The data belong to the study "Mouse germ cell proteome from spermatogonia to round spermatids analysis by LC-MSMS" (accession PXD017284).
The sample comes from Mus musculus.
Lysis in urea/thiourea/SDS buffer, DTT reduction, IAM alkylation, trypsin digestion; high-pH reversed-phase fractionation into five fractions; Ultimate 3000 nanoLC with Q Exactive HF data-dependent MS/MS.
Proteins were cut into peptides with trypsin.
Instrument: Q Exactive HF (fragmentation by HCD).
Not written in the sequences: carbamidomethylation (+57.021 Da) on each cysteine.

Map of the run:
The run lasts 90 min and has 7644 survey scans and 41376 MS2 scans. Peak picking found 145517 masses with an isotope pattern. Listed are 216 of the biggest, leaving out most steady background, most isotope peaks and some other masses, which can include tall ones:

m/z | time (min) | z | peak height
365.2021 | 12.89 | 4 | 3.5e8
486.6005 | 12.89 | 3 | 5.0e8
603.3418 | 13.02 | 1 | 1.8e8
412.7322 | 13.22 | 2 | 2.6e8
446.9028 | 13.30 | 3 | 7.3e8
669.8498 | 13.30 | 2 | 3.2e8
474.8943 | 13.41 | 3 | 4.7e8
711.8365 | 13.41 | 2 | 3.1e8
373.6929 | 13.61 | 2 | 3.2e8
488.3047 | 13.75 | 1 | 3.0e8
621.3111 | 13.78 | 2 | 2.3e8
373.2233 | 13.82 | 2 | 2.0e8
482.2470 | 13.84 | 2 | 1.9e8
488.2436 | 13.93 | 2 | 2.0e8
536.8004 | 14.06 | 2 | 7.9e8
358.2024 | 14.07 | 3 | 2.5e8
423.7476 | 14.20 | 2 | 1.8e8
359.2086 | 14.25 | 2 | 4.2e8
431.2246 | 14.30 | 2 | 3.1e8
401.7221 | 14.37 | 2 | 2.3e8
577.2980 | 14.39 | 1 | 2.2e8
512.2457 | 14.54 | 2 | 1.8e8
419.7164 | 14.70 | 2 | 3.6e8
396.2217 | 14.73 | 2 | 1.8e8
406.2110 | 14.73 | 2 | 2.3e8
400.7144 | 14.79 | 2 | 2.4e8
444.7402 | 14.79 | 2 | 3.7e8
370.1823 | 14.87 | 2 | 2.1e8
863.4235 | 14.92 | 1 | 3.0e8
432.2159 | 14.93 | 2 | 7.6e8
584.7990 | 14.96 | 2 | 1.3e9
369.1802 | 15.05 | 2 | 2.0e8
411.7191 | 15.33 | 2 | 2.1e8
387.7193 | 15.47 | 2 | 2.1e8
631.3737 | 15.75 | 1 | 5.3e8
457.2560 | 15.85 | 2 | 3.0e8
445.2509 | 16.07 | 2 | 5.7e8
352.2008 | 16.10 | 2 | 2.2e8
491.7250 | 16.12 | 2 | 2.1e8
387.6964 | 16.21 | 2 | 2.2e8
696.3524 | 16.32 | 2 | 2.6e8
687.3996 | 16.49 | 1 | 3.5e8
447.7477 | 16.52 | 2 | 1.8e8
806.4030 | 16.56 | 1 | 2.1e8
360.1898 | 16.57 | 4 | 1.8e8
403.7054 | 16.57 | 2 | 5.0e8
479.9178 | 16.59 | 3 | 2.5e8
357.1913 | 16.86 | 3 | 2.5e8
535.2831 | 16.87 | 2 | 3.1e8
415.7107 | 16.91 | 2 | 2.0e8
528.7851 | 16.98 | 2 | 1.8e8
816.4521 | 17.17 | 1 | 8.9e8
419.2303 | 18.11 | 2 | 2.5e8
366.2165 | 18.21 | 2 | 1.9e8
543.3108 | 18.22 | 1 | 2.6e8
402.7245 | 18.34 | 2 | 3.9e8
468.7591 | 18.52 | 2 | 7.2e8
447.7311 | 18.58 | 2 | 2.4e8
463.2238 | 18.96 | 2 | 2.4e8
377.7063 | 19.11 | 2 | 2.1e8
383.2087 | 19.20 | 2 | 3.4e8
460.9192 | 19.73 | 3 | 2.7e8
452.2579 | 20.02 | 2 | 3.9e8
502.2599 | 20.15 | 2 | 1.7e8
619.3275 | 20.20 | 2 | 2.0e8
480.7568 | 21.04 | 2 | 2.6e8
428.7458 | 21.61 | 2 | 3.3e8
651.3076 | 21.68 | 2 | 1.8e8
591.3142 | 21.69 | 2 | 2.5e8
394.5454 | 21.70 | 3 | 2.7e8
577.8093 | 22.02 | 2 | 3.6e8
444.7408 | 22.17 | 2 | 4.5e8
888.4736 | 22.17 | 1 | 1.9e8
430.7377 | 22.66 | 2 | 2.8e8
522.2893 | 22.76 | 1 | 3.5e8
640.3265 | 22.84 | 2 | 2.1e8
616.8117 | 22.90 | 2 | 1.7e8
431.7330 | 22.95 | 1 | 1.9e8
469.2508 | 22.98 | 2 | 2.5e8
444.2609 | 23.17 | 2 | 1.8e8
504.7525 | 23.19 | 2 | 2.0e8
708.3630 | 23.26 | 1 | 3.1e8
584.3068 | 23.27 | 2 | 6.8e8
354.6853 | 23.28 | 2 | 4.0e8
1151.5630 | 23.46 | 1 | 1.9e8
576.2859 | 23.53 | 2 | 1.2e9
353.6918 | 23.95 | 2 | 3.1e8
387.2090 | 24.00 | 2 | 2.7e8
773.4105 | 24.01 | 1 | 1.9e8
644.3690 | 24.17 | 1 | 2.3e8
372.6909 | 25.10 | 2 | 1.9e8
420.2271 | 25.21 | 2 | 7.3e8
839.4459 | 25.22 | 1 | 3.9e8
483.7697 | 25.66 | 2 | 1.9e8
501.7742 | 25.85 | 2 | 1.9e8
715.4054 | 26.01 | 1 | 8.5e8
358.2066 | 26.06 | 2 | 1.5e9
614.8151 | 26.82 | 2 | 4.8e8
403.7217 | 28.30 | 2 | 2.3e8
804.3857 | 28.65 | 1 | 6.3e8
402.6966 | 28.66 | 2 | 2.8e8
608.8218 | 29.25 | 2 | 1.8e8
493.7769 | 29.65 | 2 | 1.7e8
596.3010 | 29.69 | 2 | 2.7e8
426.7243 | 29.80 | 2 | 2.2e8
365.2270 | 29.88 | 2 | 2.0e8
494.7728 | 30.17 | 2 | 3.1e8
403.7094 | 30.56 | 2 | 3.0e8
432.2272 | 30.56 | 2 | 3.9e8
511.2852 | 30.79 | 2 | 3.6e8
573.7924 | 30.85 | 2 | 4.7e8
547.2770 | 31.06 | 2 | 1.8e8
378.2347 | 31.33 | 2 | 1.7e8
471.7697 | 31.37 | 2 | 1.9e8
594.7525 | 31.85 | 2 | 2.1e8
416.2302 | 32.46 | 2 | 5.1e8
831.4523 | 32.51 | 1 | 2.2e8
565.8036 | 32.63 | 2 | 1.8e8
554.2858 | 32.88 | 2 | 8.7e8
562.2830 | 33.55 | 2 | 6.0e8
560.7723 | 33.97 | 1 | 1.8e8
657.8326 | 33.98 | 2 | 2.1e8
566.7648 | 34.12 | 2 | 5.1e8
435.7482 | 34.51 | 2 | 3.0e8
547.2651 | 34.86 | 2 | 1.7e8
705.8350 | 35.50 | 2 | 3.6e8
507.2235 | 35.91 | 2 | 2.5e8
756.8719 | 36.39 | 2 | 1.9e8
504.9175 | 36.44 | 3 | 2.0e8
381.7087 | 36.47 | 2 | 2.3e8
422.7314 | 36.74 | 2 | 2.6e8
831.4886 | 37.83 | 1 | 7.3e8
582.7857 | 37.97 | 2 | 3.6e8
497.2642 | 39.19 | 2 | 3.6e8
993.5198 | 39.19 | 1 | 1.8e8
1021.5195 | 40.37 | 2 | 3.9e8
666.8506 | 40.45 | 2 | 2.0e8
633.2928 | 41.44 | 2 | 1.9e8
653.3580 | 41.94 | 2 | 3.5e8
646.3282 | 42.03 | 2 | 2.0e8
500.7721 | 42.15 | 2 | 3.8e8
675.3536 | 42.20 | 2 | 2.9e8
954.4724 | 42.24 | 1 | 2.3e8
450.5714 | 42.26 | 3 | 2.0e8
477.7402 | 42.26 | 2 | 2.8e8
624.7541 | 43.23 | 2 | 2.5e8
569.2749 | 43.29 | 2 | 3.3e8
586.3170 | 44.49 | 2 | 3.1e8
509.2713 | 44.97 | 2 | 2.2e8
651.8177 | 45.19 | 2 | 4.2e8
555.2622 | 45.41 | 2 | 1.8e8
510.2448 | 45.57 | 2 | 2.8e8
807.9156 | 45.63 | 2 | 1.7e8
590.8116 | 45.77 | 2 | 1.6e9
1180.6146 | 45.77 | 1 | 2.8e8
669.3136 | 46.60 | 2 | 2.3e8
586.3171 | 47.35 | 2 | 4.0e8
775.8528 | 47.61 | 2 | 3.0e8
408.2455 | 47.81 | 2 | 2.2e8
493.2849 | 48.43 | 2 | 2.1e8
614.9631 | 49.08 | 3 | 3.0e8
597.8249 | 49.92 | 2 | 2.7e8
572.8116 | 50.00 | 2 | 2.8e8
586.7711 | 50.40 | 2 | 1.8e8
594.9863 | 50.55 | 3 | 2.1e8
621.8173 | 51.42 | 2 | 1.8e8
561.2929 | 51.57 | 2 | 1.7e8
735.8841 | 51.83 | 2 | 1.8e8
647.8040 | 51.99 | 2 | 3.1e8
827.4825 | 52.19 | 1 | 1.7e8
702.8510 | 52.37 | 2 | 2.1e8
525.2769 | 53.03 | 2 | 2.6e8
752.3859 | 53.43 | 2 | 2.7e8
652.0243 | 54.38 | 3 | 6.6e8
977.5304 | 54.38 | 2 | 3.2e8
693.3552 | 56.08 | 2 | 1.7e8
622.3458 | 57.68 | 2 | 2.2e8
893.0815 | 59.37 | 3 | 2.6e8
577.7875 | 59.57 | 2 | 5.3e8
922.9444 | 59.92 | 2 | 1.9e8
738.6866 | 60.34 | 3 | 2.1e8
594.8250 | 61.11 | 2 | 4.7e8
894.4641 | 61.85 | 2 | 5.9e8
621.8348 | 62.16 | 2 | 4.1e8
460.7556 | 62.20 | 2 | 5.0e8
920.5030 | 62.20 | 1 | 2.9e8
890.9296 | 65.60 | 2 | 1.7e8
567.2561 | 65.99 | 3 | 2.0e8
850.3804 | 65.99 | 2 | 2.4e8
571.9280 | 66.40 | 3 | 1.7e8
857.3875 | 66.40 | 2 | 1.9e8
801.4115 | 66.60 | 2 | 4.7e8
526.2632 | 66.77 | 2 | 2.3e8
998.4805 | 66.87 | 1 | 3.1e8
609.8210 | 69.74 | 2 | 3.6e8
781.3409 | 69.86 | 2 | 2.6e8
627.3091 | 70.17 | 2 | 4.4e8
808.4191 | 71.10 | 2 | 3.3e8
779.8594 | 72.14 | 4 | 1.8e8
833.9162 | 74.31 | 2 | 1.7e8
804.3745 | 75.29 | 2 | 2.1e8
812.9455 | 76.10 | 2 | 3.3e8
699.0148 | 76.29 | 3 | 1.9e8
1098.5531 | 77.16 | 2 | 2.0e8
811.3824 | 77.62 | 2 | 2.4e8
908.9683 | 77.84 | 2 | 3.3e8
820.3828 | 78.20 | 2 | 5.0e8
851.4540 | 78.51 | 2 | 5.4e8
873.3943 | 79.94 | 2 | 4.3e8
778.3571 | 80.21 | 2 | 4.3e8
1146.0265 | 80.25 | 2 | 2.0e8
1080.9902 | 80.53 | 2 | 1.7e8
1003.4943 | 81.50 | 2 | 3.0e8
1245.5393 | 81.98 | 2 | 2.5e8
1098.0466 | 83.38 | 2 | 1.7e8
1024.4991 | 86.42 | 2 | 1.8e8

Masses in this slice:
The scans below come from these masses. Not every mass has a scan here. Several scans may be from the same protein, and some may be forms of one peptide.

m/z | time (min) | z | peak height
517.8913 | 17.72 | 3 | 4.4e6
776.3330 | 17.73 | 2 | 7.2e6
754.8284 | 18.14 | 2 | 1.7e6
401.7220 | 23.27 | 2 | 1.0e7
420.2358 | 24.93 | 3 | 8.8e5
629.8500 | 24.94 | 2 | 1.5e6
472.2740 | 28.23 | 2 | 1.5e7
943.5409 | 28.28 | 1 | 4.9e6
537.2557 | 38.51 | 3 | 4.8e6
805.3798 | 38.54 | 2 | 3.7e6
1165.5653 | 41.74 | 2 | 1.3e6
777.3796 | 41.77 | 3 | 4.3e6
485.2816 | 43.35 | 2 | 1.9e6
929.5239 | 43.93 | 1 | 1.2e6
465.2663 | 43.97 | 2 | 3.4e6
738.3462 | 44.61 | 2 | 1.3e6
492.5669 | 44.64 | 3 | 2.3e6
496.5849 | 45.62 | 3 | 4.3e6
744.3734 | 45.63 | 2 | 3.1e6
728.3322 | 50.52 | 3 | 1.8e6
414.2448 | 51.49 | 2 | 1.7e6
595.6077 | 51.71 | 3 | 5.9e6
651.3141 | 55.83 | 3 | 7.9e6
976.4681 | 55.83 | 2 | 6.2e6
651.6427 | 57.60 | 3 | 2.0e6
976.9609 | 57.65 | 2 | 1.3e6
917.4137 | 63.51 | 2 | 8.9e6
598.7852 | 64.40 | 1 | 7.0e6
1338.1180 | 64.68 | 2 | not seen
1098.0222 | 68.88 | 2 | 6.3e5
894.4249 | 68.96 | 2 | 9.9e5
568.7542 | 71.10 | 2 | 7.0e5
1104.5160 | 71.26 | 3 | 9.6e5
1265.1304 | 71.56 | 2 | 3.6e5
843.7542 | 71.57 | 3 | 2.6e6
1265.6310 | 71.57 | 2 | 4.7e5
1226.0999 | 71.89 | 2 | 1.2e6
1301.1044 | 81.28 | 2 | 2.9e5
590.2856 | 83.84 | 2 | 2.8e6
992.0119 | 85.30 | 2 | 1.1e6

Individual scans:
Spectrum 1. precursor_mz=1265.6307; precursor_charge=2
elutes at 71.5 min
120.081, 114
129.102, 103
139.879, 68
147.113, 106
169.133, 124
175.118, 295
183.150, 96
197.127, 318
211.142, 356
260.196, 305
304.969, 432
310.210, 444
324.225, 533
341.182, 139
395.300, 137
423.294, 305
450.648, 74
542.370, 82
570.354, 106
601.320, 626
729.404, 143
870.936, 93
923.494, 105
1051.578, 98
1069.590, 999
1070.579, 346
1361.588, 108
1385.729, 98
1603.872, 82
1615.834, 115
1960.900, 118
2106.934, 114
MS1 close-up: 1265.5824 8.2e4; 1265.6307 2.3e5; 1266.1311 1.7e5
Interpreted peaks: 147.113 = y1+ +K; 260.196 = y2+ +L; 601.320 = y5+ +PED; 729.404 = y6+ +K; 1069.590 = y10+; 2106.934 = y19+; 197.127 = b2+ +VP; 310.210 = b3+ +L; 423.294 = b4+ +L; 570.354 = b5+ +F; 1361.588 = b12+; 129.102 = y1-H2O+; 1051.578 = y10-H2O+; 169.133 = a2+; 395.300 = a4+; 542.370 = a5+; 211.142 = int(PL); 324.225 = int(PLL); 341.182 = int(VPSG); 120.081 = imm(F)
Candidate: VPLLFSDEEDSEVPSGVKPEDLK at M+1 (90%)

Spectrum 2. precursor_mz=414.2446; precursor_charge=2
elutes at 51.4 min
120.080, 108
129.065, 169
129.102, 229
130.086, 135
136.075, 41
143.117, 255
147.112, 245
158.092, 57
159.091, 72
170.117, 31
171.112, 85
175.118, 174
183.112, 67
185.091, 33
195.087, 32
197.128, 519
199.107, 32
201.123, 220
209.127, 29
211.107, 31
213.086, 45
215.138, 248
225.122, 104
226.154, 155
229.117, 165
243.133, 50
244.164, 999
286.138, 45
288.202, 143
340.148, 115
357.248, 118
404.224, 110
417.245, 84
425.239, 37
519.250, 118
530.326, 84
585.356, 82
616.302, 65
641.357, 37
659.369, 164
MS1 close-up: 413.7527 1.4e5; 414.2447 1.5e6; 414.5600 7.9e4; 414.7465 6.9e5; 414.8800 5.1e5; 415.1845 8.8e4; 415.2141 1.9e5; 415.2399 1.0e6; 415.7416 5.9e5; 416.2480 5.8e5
Interpreted peaks: 147.112 = y1+ +K; 244.164 = y2+ +P; 357.248 = y3+ +I; 585.356 = y5+ +DL; 243.133 = b2+ +EI; 129.102 = y1-H2O+; 130.086 = y1-NH3+; 226.154 = y2-H2O+; 225.122 = b2-H2O+; 340.148 = b3-H2O+; 215.138 = a2+
Candidate: EIDLIPK (98%)

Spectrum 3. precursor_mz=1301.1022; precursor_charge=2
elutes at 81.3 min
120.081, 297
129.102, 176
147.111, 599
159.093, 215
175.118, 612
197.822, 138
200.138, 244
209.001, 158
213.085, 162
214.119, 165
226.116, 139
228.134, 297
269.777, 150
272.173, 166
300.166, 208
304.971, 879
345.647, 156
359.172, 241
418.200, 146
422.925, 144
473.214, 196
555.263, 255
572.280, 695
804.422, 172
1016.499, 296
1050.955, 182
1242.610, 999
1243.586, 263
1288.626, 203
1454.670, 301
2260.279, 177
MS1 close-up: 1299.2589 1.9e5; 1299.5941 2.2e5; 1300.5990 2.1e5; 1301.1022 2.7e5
Interpreted peaks: 147.111 = y1+ +K; 804.422 = y7+; 1016.499 = y9+ +PD; 1454.670 = y13+; 228.134 = b2+ +NL; 359.172 = b3+ +M; 473.214 = b4+ +N; 572.280 = b5+ +V; 129.102 = y1-H2O+; 200.138 = a2+; 213.085 = int(PD)
Candidate: NLMNVLMNESPDPEPDCDVLAVK at M+1 (90%)

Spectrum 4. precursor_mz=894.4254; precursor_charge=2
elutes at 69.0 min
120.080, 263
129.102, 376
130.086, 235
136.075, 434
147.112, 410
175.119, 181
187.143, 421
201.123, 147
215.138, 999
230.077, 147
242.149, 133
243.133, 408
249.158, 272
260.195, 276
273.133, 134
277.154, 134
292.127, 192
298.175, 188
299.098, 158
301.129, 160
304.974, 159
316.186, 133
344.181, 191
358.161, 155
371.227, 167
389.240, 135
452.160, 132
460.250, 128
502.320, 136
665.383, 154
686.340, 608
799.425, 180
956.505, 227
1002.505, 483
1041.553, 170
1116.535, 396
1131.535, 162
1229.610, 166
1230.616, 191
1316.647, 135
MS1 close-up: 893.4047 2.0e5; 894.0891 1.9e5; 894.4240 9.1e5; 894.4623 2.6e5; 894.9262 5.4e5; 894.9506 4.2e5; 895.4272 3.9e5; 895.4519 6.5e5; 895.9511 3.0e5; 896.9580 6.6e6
Interpreted peaks: 147.112 = y1+ +K; 260.195 = y2+ +I; 389.240 = y3+ +E; 502.320 = y4+ +L; 665.383 = y5+ +Y; 956.505 = y7+ +YQ; 1116.535 = y8+ +C; 1229.610 = y9+ +L; 1316.647 = y10+ +S; 243.133 = b2+ +LE; 358.161 = b3+ +D; 129.102 = y1-H2O+; 130.086 = y1-NH3+; 371.227 = y3-H2O+; 215.138 = a2+; 201.123 = int(SL); 230.077 = int(DN); 292.127 = int(YQ); 452.160 = int(CYQ); 136.075 = imm(Y); 1230.616 = y9+ isotope
Candidate: LEDNSLCYQYLEIK (99%)
Apparently also in the isolation window: IYGADDIELLPEAQNK, charge 2, m/z 894.95; its peaks: 277.154 = b2+; 460.250 = y4+; 686.340 = y6+; 799.425 = y7+; 1041.553 = y9+

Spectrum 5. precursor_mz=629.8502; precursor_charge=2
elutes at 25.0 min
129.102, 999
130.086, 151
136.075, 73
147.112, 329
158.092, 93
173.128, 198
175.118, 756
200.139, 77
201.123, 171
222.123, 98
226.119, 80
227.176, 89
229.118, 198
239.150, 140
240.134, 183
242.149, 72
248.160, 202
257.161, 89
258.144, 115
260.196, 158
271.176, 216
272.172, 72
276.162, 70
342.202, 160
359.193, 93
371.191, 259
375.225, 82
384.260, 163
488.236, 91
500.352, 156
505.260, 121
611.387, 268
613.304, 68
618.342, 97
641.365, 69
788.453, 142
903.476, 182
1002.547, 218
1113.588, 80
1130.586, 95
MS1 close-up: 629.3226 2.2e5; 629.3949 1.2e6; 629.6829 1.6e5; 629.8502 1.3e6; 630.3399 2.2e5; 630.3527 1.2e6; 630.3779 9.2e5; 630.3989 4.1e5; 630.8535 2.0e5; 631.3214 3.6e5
Interpreted peaks: 147.112 = y1+ +K; 248.160 = y2+ +T; 505.260 = y4+ +QE; 618.342 = y5+ +I; 788.453 = y7+ +GL; 903.476 = y8+ +D; 1002.547 = y9+ +V; 257.161 = b2+ +KQ; 641.365 = b6+; 129.102 = y1-H2O+; 130.086 = y1-NH3+; 359.193 = y3-H2O+; 488.236 = y4-NH3+; 1113.588 = y10-NH3+; 239.150 = b2-H2O+; 240.134 = b2-NH3+; 371.191 = int(IQE)
Candidate: KQVDGLIQETK (99%)

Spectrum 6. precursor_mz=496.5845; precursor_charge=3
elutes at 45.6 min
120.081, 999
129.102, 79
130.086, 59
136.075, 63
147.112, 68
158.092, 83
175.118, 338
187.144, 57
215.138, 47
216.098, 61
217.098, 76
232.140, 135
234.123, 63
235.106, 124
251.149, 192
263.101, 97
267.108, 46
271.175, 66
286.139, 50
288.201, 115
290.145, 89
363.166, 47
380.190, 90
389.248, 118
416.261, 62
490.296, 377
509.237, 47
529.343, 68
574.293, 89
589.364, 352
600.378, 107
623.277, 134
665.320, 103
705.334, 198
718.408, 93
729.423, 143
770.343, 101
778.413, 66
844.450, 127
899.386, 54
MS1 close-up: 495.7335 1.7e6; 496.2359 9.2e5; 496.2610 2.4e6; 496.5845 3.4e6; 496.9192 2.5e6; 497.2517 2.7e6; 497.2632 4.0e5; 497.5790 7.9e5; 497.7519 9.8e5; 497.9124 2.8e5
Interpreted peaks: 175.118 = y1+ +R; 288.201 = y2+ +L; 389.248 = y3+ +T; 490.296 = y4+ +T; 589.364 = y5+ +V; 718.408 = y6+ +E; 251.149 = b2+ +LH; 380.190 = b3+ +E; 509.237 = b4+ +E; 623.277 = b5+ +N; 770.343 = b6+ +F; 899.386 = b7+ +E; 158.092 = y1-NH3+; 271.175 = y2-NH3+; 187.144 = int(TL-CO); 215.138 = int(TL); 267.108 = int(HE); 120.081 = imm(F)
Candidate: LHEENFEVTTLR (99%)

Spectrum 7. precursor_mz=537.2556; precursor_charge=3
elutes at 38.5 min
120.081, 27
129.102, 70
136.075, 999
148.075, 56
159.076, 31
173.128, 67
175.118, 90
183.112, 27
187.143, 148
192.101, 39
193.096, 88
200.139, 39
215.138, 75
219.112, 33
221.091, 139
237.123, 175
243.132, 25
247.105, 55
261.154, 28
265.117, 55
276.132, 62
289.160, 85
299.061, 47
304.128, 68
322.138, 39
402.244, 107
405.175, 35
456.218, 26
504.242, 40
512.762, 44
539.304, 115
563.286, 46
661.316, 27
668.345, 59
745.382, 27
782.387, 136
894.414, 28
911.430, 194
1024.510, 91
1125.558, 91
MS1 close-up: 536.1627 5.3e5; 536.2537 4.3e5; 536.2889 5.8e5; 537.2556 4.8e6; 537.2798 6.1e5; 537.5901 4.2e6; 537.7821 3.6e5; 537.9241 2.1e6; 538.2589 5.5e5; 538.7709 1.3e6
Interpreted peaks: 175.118 = y1+ +R; 289.160 = y2+ +N; 402.244 = y3+ +L; 539.304 = y4+ +H; 668.345 = y5+ +E; 782.387 = y6+ +N; 911.430 = y7+ +E; 456.218 = y7++; 1024.510 = y8+ +L; 512.762 = y8++; 1125.558 = y9+ +T; 563.286 = y9++; 221.091 = b2+ +YG; 322.138 = b3+ +T; 504.242 = y8-NH3++; 304.128 = b3-H2O+; 193.096 = a2+; 159.076 = int(GT); 187.143 = int(TL-CO); 215.138 = int(TL); 237.123 = int(TY-CO); 243.132 = int(LE); 247.105 = int(TY-H2O); 265.117 = int(TY); 136.075 = imm(Y)
Candidate: YGTYTLENEHLNR (99%)

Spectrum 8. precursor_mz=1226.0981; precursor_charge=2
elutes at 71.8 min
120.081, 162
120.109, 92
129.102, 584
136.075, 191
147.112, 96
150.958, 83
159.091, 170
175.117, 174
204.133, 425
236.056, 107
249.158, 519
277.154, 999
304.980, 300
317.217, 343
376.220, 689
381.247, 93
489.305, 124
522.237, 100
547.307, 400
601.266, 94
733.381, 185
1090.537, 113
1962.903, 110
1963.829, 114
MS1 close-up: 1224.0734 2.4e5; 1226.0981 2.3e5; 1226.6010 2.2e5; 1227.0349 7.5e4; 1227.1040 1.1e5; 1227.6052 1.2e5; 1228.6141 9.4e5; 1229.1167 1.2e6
Interpreted peaks: 147.112 = y1+ +K; 204.133 = y2+ +G; 317.217 = y3+ +L; 547.307 = y5+ +TE; 733.381 = y6+ +W; 1962.903 = y17+; 277.154 = b2+ +YL; 376.220 = b3+ +V; 489.305 = b4+ +I; 1090.537 = b9+; 129.102 = y1-H2O+; 249.158 = a2+; 136.075 = imm(Y); 159.091 = imm(W)
Candidate: YLVIKDNEDDNQTGLWTELGK (90%)

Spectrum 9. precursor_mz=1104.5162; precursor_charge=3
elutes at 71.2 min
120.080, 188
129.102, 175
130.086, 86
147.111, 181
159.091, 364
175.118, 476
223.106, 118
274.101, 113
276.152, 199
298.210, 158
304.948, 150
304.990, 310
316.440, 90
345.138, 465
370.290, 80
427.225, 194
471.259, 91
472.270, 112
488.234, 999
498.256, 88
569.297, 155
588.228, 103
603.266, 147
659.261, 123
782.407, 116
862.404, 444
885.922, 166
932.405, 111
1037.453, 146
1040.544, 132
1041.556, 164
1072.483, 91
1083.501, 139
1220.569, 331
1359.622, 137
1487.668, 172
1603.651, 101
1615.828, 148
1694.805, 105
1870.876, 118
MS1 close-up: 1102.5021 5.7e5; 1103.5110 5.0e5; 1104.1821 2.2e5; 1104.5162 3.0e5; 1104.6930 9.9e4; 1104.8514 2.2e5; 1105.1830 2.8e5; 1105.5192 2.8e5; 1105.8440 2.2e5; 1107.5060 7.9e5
Interpreted peaks: 147.111 = y1+ +K; 276.152 = y2+ +E; 488.234 = y4+ +PD; 603.266 = y5+ +D; 932.405 = y8+ +SIE; 1487.668 = y14+; 274.101 = b3+ +GSE; 345.138 = b4+ +A; 1083.501 = b11+; 1220.569 = b12+ +H; 1694.805 = b16+; 129.102 = y1-H2O+; 130.086 = y1-NH3+; 1037.453 = y19-NH3++; 120.080 = imm(F)
Candidate: GSEAIGAHNVFHPLTYEGGVDLNSIEDPDEK at M+1 (90%)

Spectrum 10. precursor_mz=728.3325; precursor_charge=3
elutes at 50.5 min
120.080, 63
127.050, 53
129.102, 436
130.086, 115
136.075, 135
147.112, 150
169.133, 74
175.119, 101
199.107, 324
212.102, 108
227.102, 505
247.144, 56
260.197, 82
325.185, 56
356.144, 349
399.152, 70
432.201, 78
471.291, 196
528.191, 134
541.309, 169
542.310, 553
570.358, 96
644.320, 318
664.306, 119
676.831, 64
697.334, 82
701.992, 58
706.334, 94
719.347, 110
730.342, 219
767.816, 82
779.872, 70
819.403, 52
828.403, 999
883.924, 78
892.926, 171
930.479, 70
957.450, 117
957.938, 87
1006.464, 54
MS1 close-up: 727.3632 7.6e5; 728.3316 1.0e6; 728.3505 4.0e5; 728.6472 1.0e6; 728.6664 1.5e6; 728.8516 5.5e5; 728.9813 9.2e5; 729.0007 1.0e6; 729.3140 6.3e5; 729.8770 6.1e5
Interpreted peaks: 175.119 = y1+ +R; 432.201 = y3+ +PC; 644.320 = y10++; 730.342 = y12++ +GD; 779.872 = y13++ +V; 828.403 = y14++ +P; 892.926 = y15++ +E; 957.450 = y16++ +E; 399.152 = b4+; 528.191 = b5+ +E; 819.403 = y14-H2O++; 883.924 = y15-H2O++; 356.144 = int(PEE)
Candidate: GDPEEPVGDSQLGQWRPCR (90%)

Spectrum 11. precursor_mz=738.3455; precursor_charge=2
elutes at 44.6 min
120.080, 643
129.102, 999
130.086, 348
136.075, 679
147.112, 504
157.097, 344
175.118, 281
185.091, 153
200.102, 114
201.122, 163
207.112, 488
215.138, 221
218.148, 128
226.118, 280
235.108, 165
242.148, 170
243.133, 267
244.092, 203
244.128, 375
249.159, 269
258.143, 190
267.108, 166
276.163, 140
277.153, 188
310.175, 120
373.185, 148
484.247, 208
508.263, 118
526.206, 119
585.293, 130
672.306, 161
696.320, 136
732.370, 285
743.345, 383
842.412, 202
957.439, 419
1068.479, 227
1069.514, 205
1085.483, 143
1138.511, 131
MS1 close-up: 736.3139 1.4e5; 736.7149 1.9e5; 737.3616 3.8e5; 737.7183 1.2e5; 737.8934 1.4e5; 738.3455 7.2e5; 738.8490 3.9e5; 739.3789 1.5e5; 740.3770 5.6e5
Interpreted peaks: 147.112 = y1+ +K; 218.148 = y2+ +A; 484.247 = y4+ +HE; 672.306 = y6+ +GM; 743.345 = y7+ +A; 842.412 = y8+ +V; 957.439 = y9+ +D; 1085.483 = y10+ +Q; 157.097 = b2+ +GV; 244.128 = b3+ +S; 130.086 = y1-NH3+; 201.122 = y2-NH3+; 1068.479 = y10-NH3+; 226.118 = b3-H2O+; 373.185 = b4-H2O+; 129.102 = a2+; 207.112 = int(SF-CO); 235.108 = int(SF); 244.092 = int(QD); 267.108 = int(HE); 120.080 = imm(F)
Candidate: GVSFQDVAGMHEAK (99%)

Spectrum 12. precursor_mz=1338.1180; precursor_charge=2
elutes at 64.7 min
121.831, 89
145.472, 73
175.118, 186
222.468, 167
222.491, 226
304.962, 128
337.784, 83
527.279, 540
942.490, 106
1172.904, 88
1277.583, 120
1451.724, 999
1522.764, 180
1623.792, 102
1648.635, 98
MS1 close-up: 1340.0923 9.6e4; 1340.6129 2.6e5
Interpreted peaks: 175.118 = y1+ +R; 942.490 = y10+; 1451.724 = y14+; 1522.764 = y15+ +A; 1623.792 = y16+ +T
Candidate: MASGQTSSETATAPPWEGGPVLSAADR at M+1 (60%)

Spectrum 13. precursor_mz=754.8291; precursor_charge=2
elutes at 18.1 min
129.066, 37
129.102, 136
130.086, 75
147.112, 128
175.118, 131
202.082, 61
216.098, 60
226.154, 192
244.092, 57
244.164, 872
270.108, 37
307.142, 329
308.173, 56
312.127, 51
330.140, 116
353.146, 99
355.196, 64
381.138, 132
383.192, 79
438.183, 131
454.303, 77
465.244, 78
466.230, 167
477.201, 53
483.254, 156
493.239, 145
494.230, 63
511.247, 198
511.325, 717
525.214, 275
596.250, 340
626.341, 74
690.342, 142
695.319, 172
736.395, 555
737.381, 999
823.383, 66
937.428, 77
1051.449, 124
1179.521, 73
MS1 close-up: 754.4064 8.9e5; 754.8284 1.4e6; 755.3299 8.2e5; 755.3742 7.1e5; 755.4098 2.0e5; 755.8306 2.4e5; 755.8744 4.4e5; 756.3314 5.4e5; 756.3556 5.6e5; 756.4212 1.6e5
Interpreted peaks: 147.112 = y1+ +K; 307.142 = y2+ +C; 438.183 = y3+ +M; 525.214 = y4+ +S; 596.250 = y5+ +A; 695.319 = y6+ +V; 823.383 = y7+ +Q; 937.428 = y8+ +N; 1179.521 = y10+ +QN; 202.082 = b2+ +NS; 330.140 = b3+ +Q; 129.102 = y1-H2O+; 130.086 = y1-NH3+; 312.127 = b3-H2O+
Candidate: NSQQNNQVASMCK (99%)

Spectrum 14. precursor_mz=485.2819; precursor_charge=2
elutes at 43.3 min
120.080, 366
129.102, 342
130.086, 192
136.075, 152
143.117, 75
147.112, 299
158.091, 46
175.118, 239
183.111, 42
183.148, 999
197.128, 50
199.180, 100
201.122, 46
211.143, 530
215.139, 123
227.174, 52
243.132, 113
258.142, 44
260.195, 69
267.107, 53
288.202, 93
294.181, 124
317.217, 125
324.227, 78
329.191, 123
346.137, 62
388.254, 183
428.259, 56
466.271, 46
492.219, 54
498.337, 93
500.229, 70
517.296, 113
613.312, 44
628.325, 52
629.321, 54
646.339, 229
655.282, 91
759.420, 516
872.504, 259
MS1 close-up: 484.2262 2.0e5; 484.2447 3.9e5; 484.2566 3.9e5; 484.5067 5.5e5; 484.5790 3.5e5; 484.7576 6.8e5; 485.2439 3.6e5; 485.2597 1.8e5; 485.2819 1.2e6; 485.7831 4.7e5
Interpreted peaks: 147.112 = y1+ +K; 260.195 = y2+ +L; 317.217 = y3+ +G; 388.254 = y4+ +A; 517.296 = y5+ +E; 646.339 = y6+ +E; 759.420 = y7+ +I; 872.504 = y8+ +L; 211.143 = b2+ +PL; 324.227 = b3+ +I; 129.102 = y1-H2O+; 130.086 = y1-NH3+; 628.325 = y6-H2O+; 183.148 = a2+; 199.180 = int(LI-CO); 215.139 = int(IE-CO); 227.174 = int(LI); 243.132 = int(IE)
Candidate: PLIEEAGLK (99%)

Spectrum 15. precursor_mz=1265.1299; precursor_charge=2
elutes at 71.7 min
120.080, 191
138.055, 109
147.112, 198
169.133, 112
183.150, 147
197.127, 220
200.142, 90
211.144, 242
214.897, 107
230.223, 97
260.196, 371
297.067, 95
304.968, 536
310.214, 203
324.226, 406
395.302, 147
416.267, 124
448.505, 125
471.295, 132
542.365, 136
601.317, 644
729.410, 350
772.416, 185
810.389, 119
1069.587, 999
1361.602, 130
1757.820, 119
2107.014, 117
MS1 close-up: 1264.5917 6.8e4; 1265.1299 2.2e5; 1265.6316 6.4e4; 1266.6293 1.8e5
Interpreted peaks: 147.112 = y1+ +K; 260.196 = y2+ +L; 601.317 = y5+ +PED; 729.410 = y6+ +K; 1069.587 = y10+; 1757.820 = y16+; 197.127 = b2+ +VP; 310.214 = b3+ +L; 772.416 = b7+; 1361.602 = b12+; 169.133 = a2+; 183.150 = int(PL-CO); 211.144 = int(PL); 324.226 = int(PLL); 471.295 = int(PLLF); 120.080 = imm(F)
Candidate: VPLLFSDEEDSEVPSGVKPEDLK (90%)

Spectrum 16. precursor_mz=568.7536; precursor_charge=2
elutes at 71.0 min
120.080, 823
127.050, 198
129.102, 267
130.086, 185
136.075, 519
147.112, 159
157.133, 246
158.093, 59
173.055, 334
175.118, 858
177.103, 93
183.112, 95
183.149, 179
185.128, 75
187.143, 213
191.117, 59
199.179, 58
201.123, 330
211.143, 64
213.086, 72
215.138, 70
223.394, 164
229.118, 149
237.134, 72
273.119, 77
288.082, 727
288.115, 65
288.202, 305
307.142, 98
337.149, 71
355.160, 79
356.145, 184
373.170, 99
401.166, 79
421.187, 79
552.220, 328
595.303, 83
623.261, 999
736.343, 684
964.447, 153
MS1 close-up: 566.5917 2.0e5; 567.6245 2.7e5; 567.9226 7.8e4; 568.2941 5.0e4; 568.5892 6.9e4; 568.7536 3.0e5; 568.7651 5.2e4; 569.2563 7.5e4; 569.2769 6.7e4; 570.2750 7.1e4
Interpreted peaks: 175.118 = y1+ +R; 421.187 = y3+ +MD; 552.220 = y4+ +M; 623.261 = y5+ +A; 736.343 = y6+ +L; 964.447 = y8+ +DL; 173.055 = b2+ +GD; 288.082 = b3+ +D; 401.166 = b4+ +L; 158.093 = y1-NH3+; 273.119 = y2-NH3+; 373.170 = a4+; 157.133 = int(LA-CO); 185.128 = int(LA); 201.123 = int(DL-CO); 229.118 = int(DL)
Candidate: GDDLLAMMDR (99%)

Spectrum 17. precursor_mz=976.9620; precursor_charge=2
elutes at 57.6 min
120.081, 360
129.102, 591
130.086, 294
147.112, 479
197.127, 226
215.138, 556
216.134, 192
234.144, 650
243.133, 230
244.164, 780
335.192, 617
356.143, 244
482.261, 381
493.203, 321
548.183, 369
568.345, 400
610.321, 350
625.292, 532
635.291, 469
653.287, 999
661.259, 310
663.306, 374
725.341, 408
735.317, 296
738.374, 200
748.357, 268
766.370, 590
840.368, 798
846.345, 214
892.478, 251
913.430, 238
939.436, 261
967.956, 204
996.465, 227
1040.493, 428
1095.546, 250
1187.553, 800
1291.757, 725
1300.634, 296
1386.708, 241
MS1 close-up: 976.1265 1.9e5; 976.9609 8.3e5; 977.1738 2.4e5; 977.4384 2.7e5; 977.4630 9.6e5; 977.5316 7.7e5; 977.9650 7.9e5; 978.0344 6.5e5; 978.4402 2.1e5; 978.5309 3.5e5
Interpreted peaks: 147.112 = y1+ +K; 234.144 = y2+ +S; 335.192 = y3+ +T; 482.261 = y4+ +F; 610.321 = y5+ +Q; 725.341 = y6+ +D; 840.368 = y7+ +N[Deamidated]; 939.436 = y8+ +V; 1040.493 = y9+ +T; 1187.553 = y10+ +F; 1300.634 = y11+ +I; 243.133 = b2+ +EI; 653.287 = b6+; 766.370 = b7+ +I; 913.430 = b8+ +F; 129.102 = y1-H2O+; 130.086 = y1-NH3+; 216.134 = y2-H2O+; 748.357 = b7-H2O+; 996.465 = b9-H2O+; 1095.546 = b10-H2O+; 663.306 = b12-H2O++; 215.138 = a2+; 625.292 = a6+; 738.374 = a7+; 967.956 = p-H2O++; 120.081 = imm(F)
Candidate: EIESGHIFTVN[Deamidated]DQFTSK (99%)

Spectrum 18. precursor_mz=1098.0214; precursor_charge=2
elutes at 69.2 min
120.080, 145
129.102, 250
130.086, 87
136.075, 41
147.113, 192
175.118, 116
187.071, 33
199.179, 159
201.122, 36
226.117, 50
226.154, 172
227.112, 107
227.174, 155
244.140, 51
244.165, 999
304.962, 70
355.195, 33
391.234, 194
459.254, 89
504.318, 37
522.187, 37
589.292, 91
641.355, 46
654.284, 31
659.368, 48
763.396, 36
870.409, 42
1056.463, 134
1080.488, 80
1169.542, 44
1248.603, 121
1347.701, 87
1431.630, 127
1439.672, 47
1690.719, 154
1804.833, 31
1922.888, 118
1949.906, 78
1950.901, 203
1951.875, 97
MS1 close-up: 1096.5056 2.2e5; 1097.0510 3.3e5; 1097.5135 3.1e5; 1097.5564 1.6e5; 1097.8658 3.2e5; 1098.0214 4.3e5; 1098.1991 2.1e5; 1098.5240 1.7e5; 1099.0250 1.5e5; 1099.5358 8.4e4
Interpreted peaks: 147.113 = y1+ +K; 244.165 = y2+ +P; 391.234 = y3+ +F; 504.318 = y4+ +I; 763.396 = y7+ +SGD; 244.140 = b2+ +SR; 870.409 = b8+; 1056.463 = b10+ +AD; 1169.542 = b11+ +L; 1431.630 = b13+ +FD; 1690.719 = b16+ +SGD; 1950.901 = b18+ +IF; 129.102 = y1-H2O+; 130.086 = y1-NH3+; 226.154 = y2-H2O+; 227.112 = b2-NH3+; 1922.888 = a18+; 187.071 = int(AD); 226.117 = int(PQ); 120.080 = imm(F)
Candidate: SRPQTGNEADLFDSGDIFPK at M+1 (90%)

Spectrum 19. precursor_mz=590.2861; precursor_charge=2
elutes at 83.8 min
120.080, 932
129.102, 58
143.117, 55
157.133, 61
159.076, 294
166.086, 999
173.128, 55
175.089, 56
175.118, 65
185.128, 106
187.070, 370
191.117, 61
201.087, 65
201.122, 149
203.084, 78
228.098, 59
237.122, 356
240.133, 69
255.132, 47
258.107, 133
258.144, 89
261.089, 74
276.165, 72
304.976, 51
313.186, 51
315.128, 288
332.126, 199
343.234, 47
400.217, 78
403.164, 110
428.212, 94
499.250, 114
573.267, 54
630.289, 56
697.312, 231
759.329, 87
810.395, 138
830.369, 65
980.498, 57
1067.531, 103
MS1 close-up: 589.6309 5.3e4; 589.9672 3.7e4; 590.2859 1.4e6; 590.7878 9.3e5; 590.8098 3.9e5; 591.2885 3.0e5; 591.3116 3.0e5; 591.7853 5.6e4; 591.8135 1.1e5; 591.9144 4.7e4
Interpreted peaks: no ion series assigned
Candidate: unknown

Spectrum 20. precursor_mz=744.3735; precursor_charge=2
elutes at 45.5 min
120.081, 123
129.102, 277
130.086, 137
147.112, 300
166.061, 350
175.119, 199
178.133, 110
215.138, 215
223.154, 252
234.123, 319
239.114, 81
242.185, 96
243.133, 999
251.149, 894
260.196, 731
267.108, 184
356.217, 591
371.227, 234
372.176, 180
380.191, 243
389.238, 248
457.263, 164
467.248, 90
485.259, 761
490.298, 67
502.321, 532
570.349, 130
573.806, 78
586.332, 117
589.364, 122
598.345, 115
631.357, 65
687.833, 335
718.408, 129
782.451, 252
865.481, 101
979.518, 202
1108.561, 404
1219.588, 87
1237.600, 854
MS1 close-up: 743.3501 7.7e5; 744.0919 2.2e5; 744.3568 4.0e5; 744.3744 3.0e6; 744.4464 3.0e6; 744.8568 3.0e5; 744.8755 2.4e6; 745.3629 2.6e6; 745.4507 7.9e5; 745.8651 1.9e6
Same neutral mass as scan 6, at another charge and at about the same time. Recurring here: that scan's b2+, b3+, y1+, y4+, y5+ and y6+.
Interpreted peaks: 175.119 = y1+ +R; 490.298 = y4+ +TTL; 589.364 = y5+ +V; 718.408 = y6+ +E; 865.481 = y7+ +F; 979.518 = y8+ +N; 1108.561 = y9+ +E; 1237.600 = y10+ +E; 687.833 = y11++ +H; 251.149 = b2+ +LH; 380.191 = b3+ +E; 1219.588 = y10-H2O+; 223.154 = a2+; 120.081 = imm(F)
Candidate: LHEENFEVTTLR (99%)

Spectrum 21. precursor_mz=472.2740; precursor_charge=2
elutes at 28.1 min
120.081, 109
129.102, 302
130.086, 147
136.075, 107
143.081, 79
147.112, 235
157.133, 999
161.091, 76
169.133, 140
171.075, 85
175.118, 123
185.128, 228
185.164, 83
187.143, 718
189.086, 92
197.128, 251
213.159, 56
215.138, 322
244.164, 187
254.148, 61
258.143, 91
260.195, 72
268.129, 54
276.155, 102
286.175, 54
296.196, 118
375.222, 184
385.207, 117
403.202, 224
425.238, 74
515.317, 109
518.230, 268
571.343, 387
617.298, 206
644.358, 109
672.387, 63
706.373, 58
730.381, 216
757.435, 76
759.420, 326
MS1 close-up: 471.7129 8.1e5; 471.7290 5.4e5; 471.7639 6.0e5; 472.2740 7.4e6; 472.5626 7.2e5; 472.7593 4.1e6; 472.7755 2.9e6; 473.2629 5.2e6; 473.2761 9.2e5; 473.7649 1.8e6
Interpreted peaks: 147.112 = y1+ +K; 276.155 = y2+ +E; 375.222 = y3+ +V; 571.343 = y5+ +PV; 286.175 = y5++; 672.387 = y6+ +T; 759.420 = y7+ +S; 185.128 = b2+ +AL; 129.102 = y1-H2O+; 130.086 = y1-NH3+; 258.143 = y2-H2O+; 254.148 = b3-H2O+; 157.133 = a2+; 244.164 = a3+; 161.091 = int(ST-CO); 169.133 = int(PV-CO); 171.075 = int(ST-H2O); 189.086 = int(ST); 197.128 = int(PV); 296.196 = int(PVV); 385.207 = int(STPV); 425.238 = int(PVVE)
Candidate: ALSTPVVEK (99%)

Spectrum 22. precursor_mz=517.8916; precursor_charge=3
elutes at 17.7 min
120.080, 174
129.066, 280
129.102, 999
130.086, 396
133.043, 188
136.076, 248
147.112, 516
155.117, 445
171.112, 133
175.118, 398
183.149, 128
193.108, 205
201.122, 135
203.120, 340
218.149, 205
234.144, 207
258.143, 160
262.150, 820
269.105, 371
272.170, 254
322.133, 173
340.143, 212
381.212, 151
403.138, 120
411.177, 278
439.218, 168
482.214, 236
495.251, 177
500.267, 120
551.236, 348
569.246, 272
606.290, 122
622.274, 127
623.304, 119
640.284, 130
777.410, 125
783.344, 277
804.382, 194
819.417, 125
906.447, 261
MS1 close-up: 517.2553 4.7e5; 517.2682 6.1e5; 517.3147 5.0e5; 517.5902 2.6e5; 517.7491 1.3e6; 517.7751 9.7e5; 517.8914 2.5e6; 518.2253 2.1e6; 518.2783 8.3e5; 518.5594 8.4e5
Interpreted peaks: 147.112 = y1+ +K; 218.149 = y2+ +A; 381.212 = y3+ +Y; 495.251 = y4+ +N; 623.304 = y5+ +Q; 783.344 = y6+ +C; 269.105 = b2+ +HM; 340.143 = b3+ +A; 411.177 = b4+ +A; 482.214 = b5+ +A; 569.246 = b6+ +S; 640.284 = b7+ +A; 129.102 = y1-H2O+; 130.086 = y1-NH3+; 201.122 = y2-NH3+; 606.290 = y5-NH3+; 322.133 = b3-H2O+; 551.236 = b6-H2O+; 622.274 = b7-H2O+; 403.138 = int(CQN); 133.043 = imm(C(cam)); 136.076 = imm(Y)
Candidate: HMAAASAECQNYAK (99%)

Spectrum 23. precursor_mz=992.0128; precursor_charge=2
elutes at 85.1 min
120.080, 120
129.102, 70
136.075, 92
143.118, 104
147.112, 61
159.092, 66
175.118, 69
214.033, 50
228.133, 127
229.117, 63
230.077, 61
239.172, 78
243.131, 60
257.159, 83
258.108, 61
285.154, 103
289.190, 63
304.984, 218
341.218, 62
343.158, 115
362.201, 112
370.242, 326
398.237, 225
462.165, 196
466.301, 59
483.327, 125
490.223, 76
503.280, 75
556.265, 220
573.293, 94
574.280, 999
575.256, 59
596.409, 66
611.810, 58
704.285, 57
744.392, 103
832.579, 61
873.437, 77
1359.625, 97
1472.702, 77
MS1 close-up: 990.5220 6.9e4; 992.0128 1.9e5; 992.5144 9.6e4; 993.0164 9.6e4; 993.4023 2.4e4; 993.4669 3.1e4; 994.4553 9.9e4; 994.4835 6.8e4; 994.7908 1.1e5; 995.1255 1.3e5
Interpreted peaks: 147.112 = y1+ +K; 362.201 = y3+ +SQ; 574.280 = y5+ +PN[Deamidated]; 1359.625 = y12+; 1472.702 = y13+ +L; 228.133 = b3+ +GLG; 285.154 = b4+ +G; 398.237 = b5+ +I; 129.102 = y1-H2O+; 257.159 = y2-H2O+; 556.265 = y5-H2O+; 143.118 = a2+; 370.242 = a5+; 229.117 = int(DI); 243.131 = int(LE); 341.218 = int(LGGI)
Candidate: GLGGILLEDIEEGLPN[Deamidated]SQK (98%)

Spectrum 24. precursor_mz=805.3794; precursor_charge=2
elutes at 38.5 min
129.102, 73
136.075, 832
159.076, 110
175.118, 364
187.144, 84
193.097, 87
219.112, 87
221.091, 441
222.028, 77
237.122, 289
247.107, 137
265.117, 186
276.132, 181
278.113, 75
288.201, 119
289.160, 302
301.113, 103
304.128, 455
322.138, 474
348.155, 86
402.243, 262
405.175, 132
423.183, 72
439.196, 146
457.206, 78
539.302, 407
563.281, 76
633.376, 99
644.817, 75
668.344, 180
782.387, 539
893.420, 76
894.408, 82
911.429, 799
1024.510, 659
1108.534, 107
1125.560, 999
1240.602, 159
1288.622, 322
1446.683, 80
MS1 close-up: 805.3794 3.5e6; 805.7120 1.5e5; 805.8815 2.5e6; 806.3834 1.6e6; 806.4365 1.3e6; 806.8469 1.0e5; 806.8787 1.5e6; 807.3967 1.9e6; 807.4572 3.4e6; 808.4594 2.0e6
Same neutral mass as scan 7, in a different charge state and at about the same time. The peaks in common include that scan's y3+, y4+, y5+, y6+, y7+, y8+, y9+ and y9++.
Interpreted peaks: 175.118 = y1+ +R; 289.160 = y2+ +N; 402.243 = y3+ +L; 539.302 = y4+ +H; 668.344 = y5+ +E; 782.387 = y6+ +N; 911.429 = y7+ +E; 1024.510 = y8+ +L; 1125.560 = y9+ +T; 563.281 = y9++; 1288.622 = y10+ +Y; 644.817 = y10++; 1446.683 = y12+ +GT; 221.091 = b2+ +YG; 322.138 = b3+ +T; 893.420 = y7-H2O+; 894.408 = y7-NH3+; 1108.534 = y9-NH3+; 304.128 = b3-H2O+; 193.097 = a2+; 159.076 = int(GT); 237.122 = int(TY-CO); 247.107 = int(TY-H2O); 265.117 = int(TY); 423.183 = int(GTYT); 136.075 = imm(Y)
Candidate: YGTYTLENEHLNR (99%)

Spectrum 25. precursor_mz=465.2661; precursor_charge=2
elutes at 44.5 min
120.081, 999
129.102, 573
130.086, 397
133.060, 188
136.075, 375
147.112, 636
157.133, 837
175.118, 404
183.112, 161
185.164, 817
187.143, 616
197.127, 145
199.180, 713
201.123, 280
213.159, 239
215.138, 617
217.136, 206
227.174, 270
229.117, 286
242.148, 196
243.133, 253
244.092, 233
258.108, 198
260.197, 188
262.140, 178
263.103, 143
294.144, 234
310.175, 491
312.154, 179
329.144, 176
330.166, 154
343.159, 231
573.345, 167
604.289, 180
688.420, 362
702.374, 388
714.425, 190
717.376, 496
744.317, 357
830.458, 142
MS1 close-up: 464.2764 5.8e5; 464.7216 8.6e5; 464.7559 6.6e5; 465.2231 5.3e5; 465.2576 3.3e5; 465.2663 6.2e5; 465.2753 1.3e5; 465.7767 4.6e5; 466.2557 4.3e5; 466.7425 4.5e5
Interpreted peaks: 147.112 = y1+ +K; 262.140 = y2+ +D; 604.289 = y5+ +DNL; 717.376 = y6+ +L; 830.458 = y7+ +L; 213.159 = b2+ +VL; 129.102 = y1-H2O+; 130.086 = y1-NH3+; 185.164 = a2+; 343.159 = int(LDN)
Candidate: VLLDNLDK (99%)

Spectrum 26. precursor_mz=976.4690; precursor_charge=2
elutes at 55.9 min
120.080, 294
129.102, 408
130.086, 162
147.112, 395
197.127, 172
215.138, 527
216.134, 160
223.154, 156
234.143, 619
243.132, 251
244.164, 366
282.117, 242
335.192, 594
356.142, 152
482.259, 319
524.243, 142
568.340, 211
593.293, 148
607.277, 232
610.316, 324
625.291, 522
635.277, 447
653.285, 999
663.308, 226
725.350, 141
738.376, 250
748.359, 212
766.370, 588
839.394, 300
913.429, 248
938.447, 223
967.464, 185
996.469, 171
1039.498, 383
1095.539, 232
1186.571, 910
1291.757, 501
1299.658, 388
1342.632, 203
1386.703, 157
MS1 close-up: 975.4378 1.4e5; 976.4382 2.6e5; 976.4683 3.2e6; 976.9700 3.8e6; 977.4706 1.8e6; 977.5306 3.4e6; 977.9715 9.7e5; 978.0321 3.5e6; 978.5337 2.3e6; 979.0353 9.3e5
Compared with scan 17, this peptide measures about 0.99 Da lighter. Shared peaks include that scan's b7+, b8+, y1+, y2+, y3+, y4+, y5+ and y6+. Shifted by that mass: that scan's y7+ to 839.394, y8+ to 938.447, y9+ to 1039.498, y10+ to 1186.571, y11+ to 1299.658.
Interpreted peaks: 147.112 = y1+ +K; 234.143 = y2+ +S; 335.192 = y3+ +T; 482.259 = y4+ +F; 610.316 = y5+ +Q; 725.350 = y6+ +D; 839.394 = y7+ +N; 938.447 = y8+ +V; 1039.498 = y9+ +T; 1186.571 = y10+ +F; 1299.658 = y11+ +I; 243.132 = b2+ +EI; 653.285 = b6+; 766.370 = b7+ +I; 913.429 = b8+ +F; 1342.632 = b12+; 129.102 = y1-H2O+; 130.086 = y1-NH3+; 216.134 = y2-H2O+; 593.293 = y5-NH3+; 738.376 = y13-H2O++; 635.277 = b6-H2O+; 748.359 = b7-H2O+; 996.469 = b9-H2O+; 1095.539 = b10-H2O+; 663.308 = b12-NH3++; 215.138 = a2+; 625.291 = a6+; 967.464 = p-H2O++; 282.117 = int(SGH); 120.080 = imm(F)
Candidate: EIESGHIFTVNDQFTSK (99%)

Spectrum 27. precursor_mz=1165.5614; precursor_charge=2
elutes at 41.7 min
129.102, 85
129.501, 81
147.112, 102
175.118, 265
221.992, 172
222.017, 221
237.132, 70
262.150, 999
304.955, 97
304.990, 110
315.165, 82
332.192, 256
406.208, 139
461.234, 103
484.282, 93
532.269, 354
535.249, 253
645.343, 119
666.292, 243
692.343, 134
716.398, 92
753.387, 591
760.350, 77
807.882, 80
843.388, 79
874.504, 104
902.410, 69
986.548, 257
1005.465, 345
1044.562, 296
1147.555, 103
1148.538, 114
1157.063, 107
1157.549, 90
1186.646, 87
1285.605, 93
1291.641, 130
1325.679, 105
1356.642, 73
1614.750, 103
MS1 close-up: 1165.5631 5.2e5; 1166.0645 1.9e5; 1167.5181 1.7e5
Interpreted peaks: 147.112 = y1+ +K; 332.192 = y3+ +NA; 461.234 = y4+ +E; 532.269 = y5+ +A; 716.398 = y7+ +AI; 1325.679 = y12+; 484.282 = b4+; 753.387 = b7+ +PGD; 1005.465 = b9+ +HD; 1614.750 = b14+; 807.882 = b14++; 843.388 = b15++ +A; 129.102 = y1-H2O+; 315.165 = y3-NH3+; 1157.063 = p-NH3++
Candidate: IVDRPGDHDHETLEAIAENAK (90%)

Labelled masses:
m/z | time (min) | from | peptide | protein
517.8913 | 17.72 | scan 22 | HMAAASAECQNYAK | Rrbp1
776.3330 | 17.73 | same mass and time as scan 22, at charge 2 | HMAAASAECQNYAK | Rrbp1
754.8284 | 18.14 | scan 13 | NSQQNNQVASMCK | Glmn
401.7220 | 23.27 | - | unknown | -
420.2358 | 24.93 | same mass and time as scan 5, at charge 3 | KQVDGLIQETK | Washc2
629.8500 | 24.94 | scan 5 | KQVDGLIQETK | Washc2
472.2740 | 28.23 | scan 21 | ALSTPVVEK | Gtf2e2
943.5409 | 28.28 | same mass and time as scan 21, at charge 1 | ALSTPVVEK | Gtf2e2
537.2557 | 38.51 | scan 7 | YGTYTLENEHLNR | Vti1b
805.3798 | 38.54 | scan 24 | YGTYTLENEHLNR | Vti1b
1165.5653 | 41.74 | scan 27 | IVDRPGDHDHETLEAIAENAK | Trnt1
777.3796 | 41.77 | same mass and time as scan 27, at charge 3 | IVDRPGDHDHETLEAIAENAK | Trnt1
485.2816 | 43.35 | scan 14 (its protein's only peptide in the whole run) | PLIEEAGLK | Wdfy3 (rests on one peptide)
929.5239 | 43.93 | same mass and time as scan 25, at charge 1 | VLLDNLDK | Spg7
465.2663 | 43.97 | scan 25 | VLLDNLDK | Spg7
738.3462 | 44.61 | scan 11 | GVSFQDVAGMHEAK | Spg7
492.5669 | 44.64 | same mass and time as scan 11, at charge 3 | GVSFQDVAGMHEAK | Spg7
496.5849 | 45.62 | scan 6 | LHEENFEVTTLR | Trnt1
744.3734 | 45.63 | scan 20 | LHEENFEVTTLR | Trnt1
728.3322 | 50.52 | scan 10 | GDPEEPVGDSQLGQWRPCR | Pwwp3a
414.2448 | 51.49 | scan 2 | EIDLIPK | Washc2
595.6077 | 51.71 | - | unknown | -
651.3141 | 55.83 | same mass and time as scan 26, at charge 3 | EIESGHIFTVNDQFTSK | Cul3
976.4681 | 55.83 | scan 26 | EIESGHIFTVNDQFTSK | Cul3
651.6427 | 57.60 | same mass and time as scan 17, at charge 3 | EIESGHIFTVN[Deamidated]DQFTSK | Cul3
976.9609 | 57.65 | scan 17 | EIESGHIFTVN[Deamidated]DQFTSK | Cul3
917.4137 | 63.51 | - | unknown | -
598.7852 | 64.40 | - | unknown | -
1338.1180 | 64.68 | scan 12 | MASGQTSSETATAPPWEGGPVLSAADR at M+1 (uncertain) | Washc2, if the peptide is right
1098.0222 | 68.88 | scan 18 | SRPQTGNEADLFDSGDIFPK at M+1 | Washc2
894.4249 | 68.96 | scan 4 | LEDNSLCYQYLEIK | Glmn
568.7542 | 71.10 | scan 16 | GDDLLAMMDR | Oscp1
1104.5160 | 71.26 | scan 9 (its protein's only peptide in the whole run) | GSEAIGAHNVFHPLTYEGGVDLNSIEDPDEK at M+1 | Nsmaf (rests on one peptide)
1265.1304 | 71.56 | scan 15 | VPLLFSDEEDSEVPSGVKPEDLK | Washc2
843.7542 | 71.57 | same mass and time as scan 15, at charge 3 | VPLLFSDEEDSEVPSGVKPEDLK | Washc2
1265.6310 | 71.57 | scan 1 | VPLLFSDEEDSEVPSGVKPEDLK at M+1 | Washc2
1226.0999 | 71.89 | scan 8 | YLVIKDNEDDNQTGLWTELGK | Glmn
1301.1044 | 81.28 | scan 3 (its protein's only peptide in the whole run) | NLMNVLMNESPDPEPDCDVLAVK at M+1 | Trappc11 (rests on one peptide)
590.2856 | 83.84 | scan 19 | unknown | -
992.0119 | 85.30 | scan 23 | GLGGILLEDIEEGLPN[Deamidated]SQK | Gtf2e2

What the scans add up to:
- Scans 1, 2, 5, 15 and 18: 4 peptides of WASH complex subunit 2 (Washc2, Q6PGL7). These scans cover residues 62-72, 125-131, 718-740 and 1114-1133 of its 1334 residues. Scan 12 may belong here too.
- Scans 4, 8 and 13: 3 peptides of Glomulin (Glmn, Q8BZM1). These scans cover residues 345-358, 478-498 and 524-536 of its 596 residues.
- Scans 6, 20 and 27: 2 peptides of CCA tRNA nucleotidyltransferase 1, mitochondrial (Trnt1, Q8K1J6). These scans cover residues 115-126 and 208-228 of its 434 residues.
- Scans 11 and 25: 2 peptides of Mitochondrial inner membrane m-AAA protease component paraplegin (Spg7, Q3ULF4). These scans cover residues 305-318 and 717-724 of its 781 residues.
- Scans 21 and 23: 2 peptides of General transcription factor IIE subunit 2 (Gtf2e2, Q9D902). These scans cover residues 16-24 and 163-181 of its 292 residues.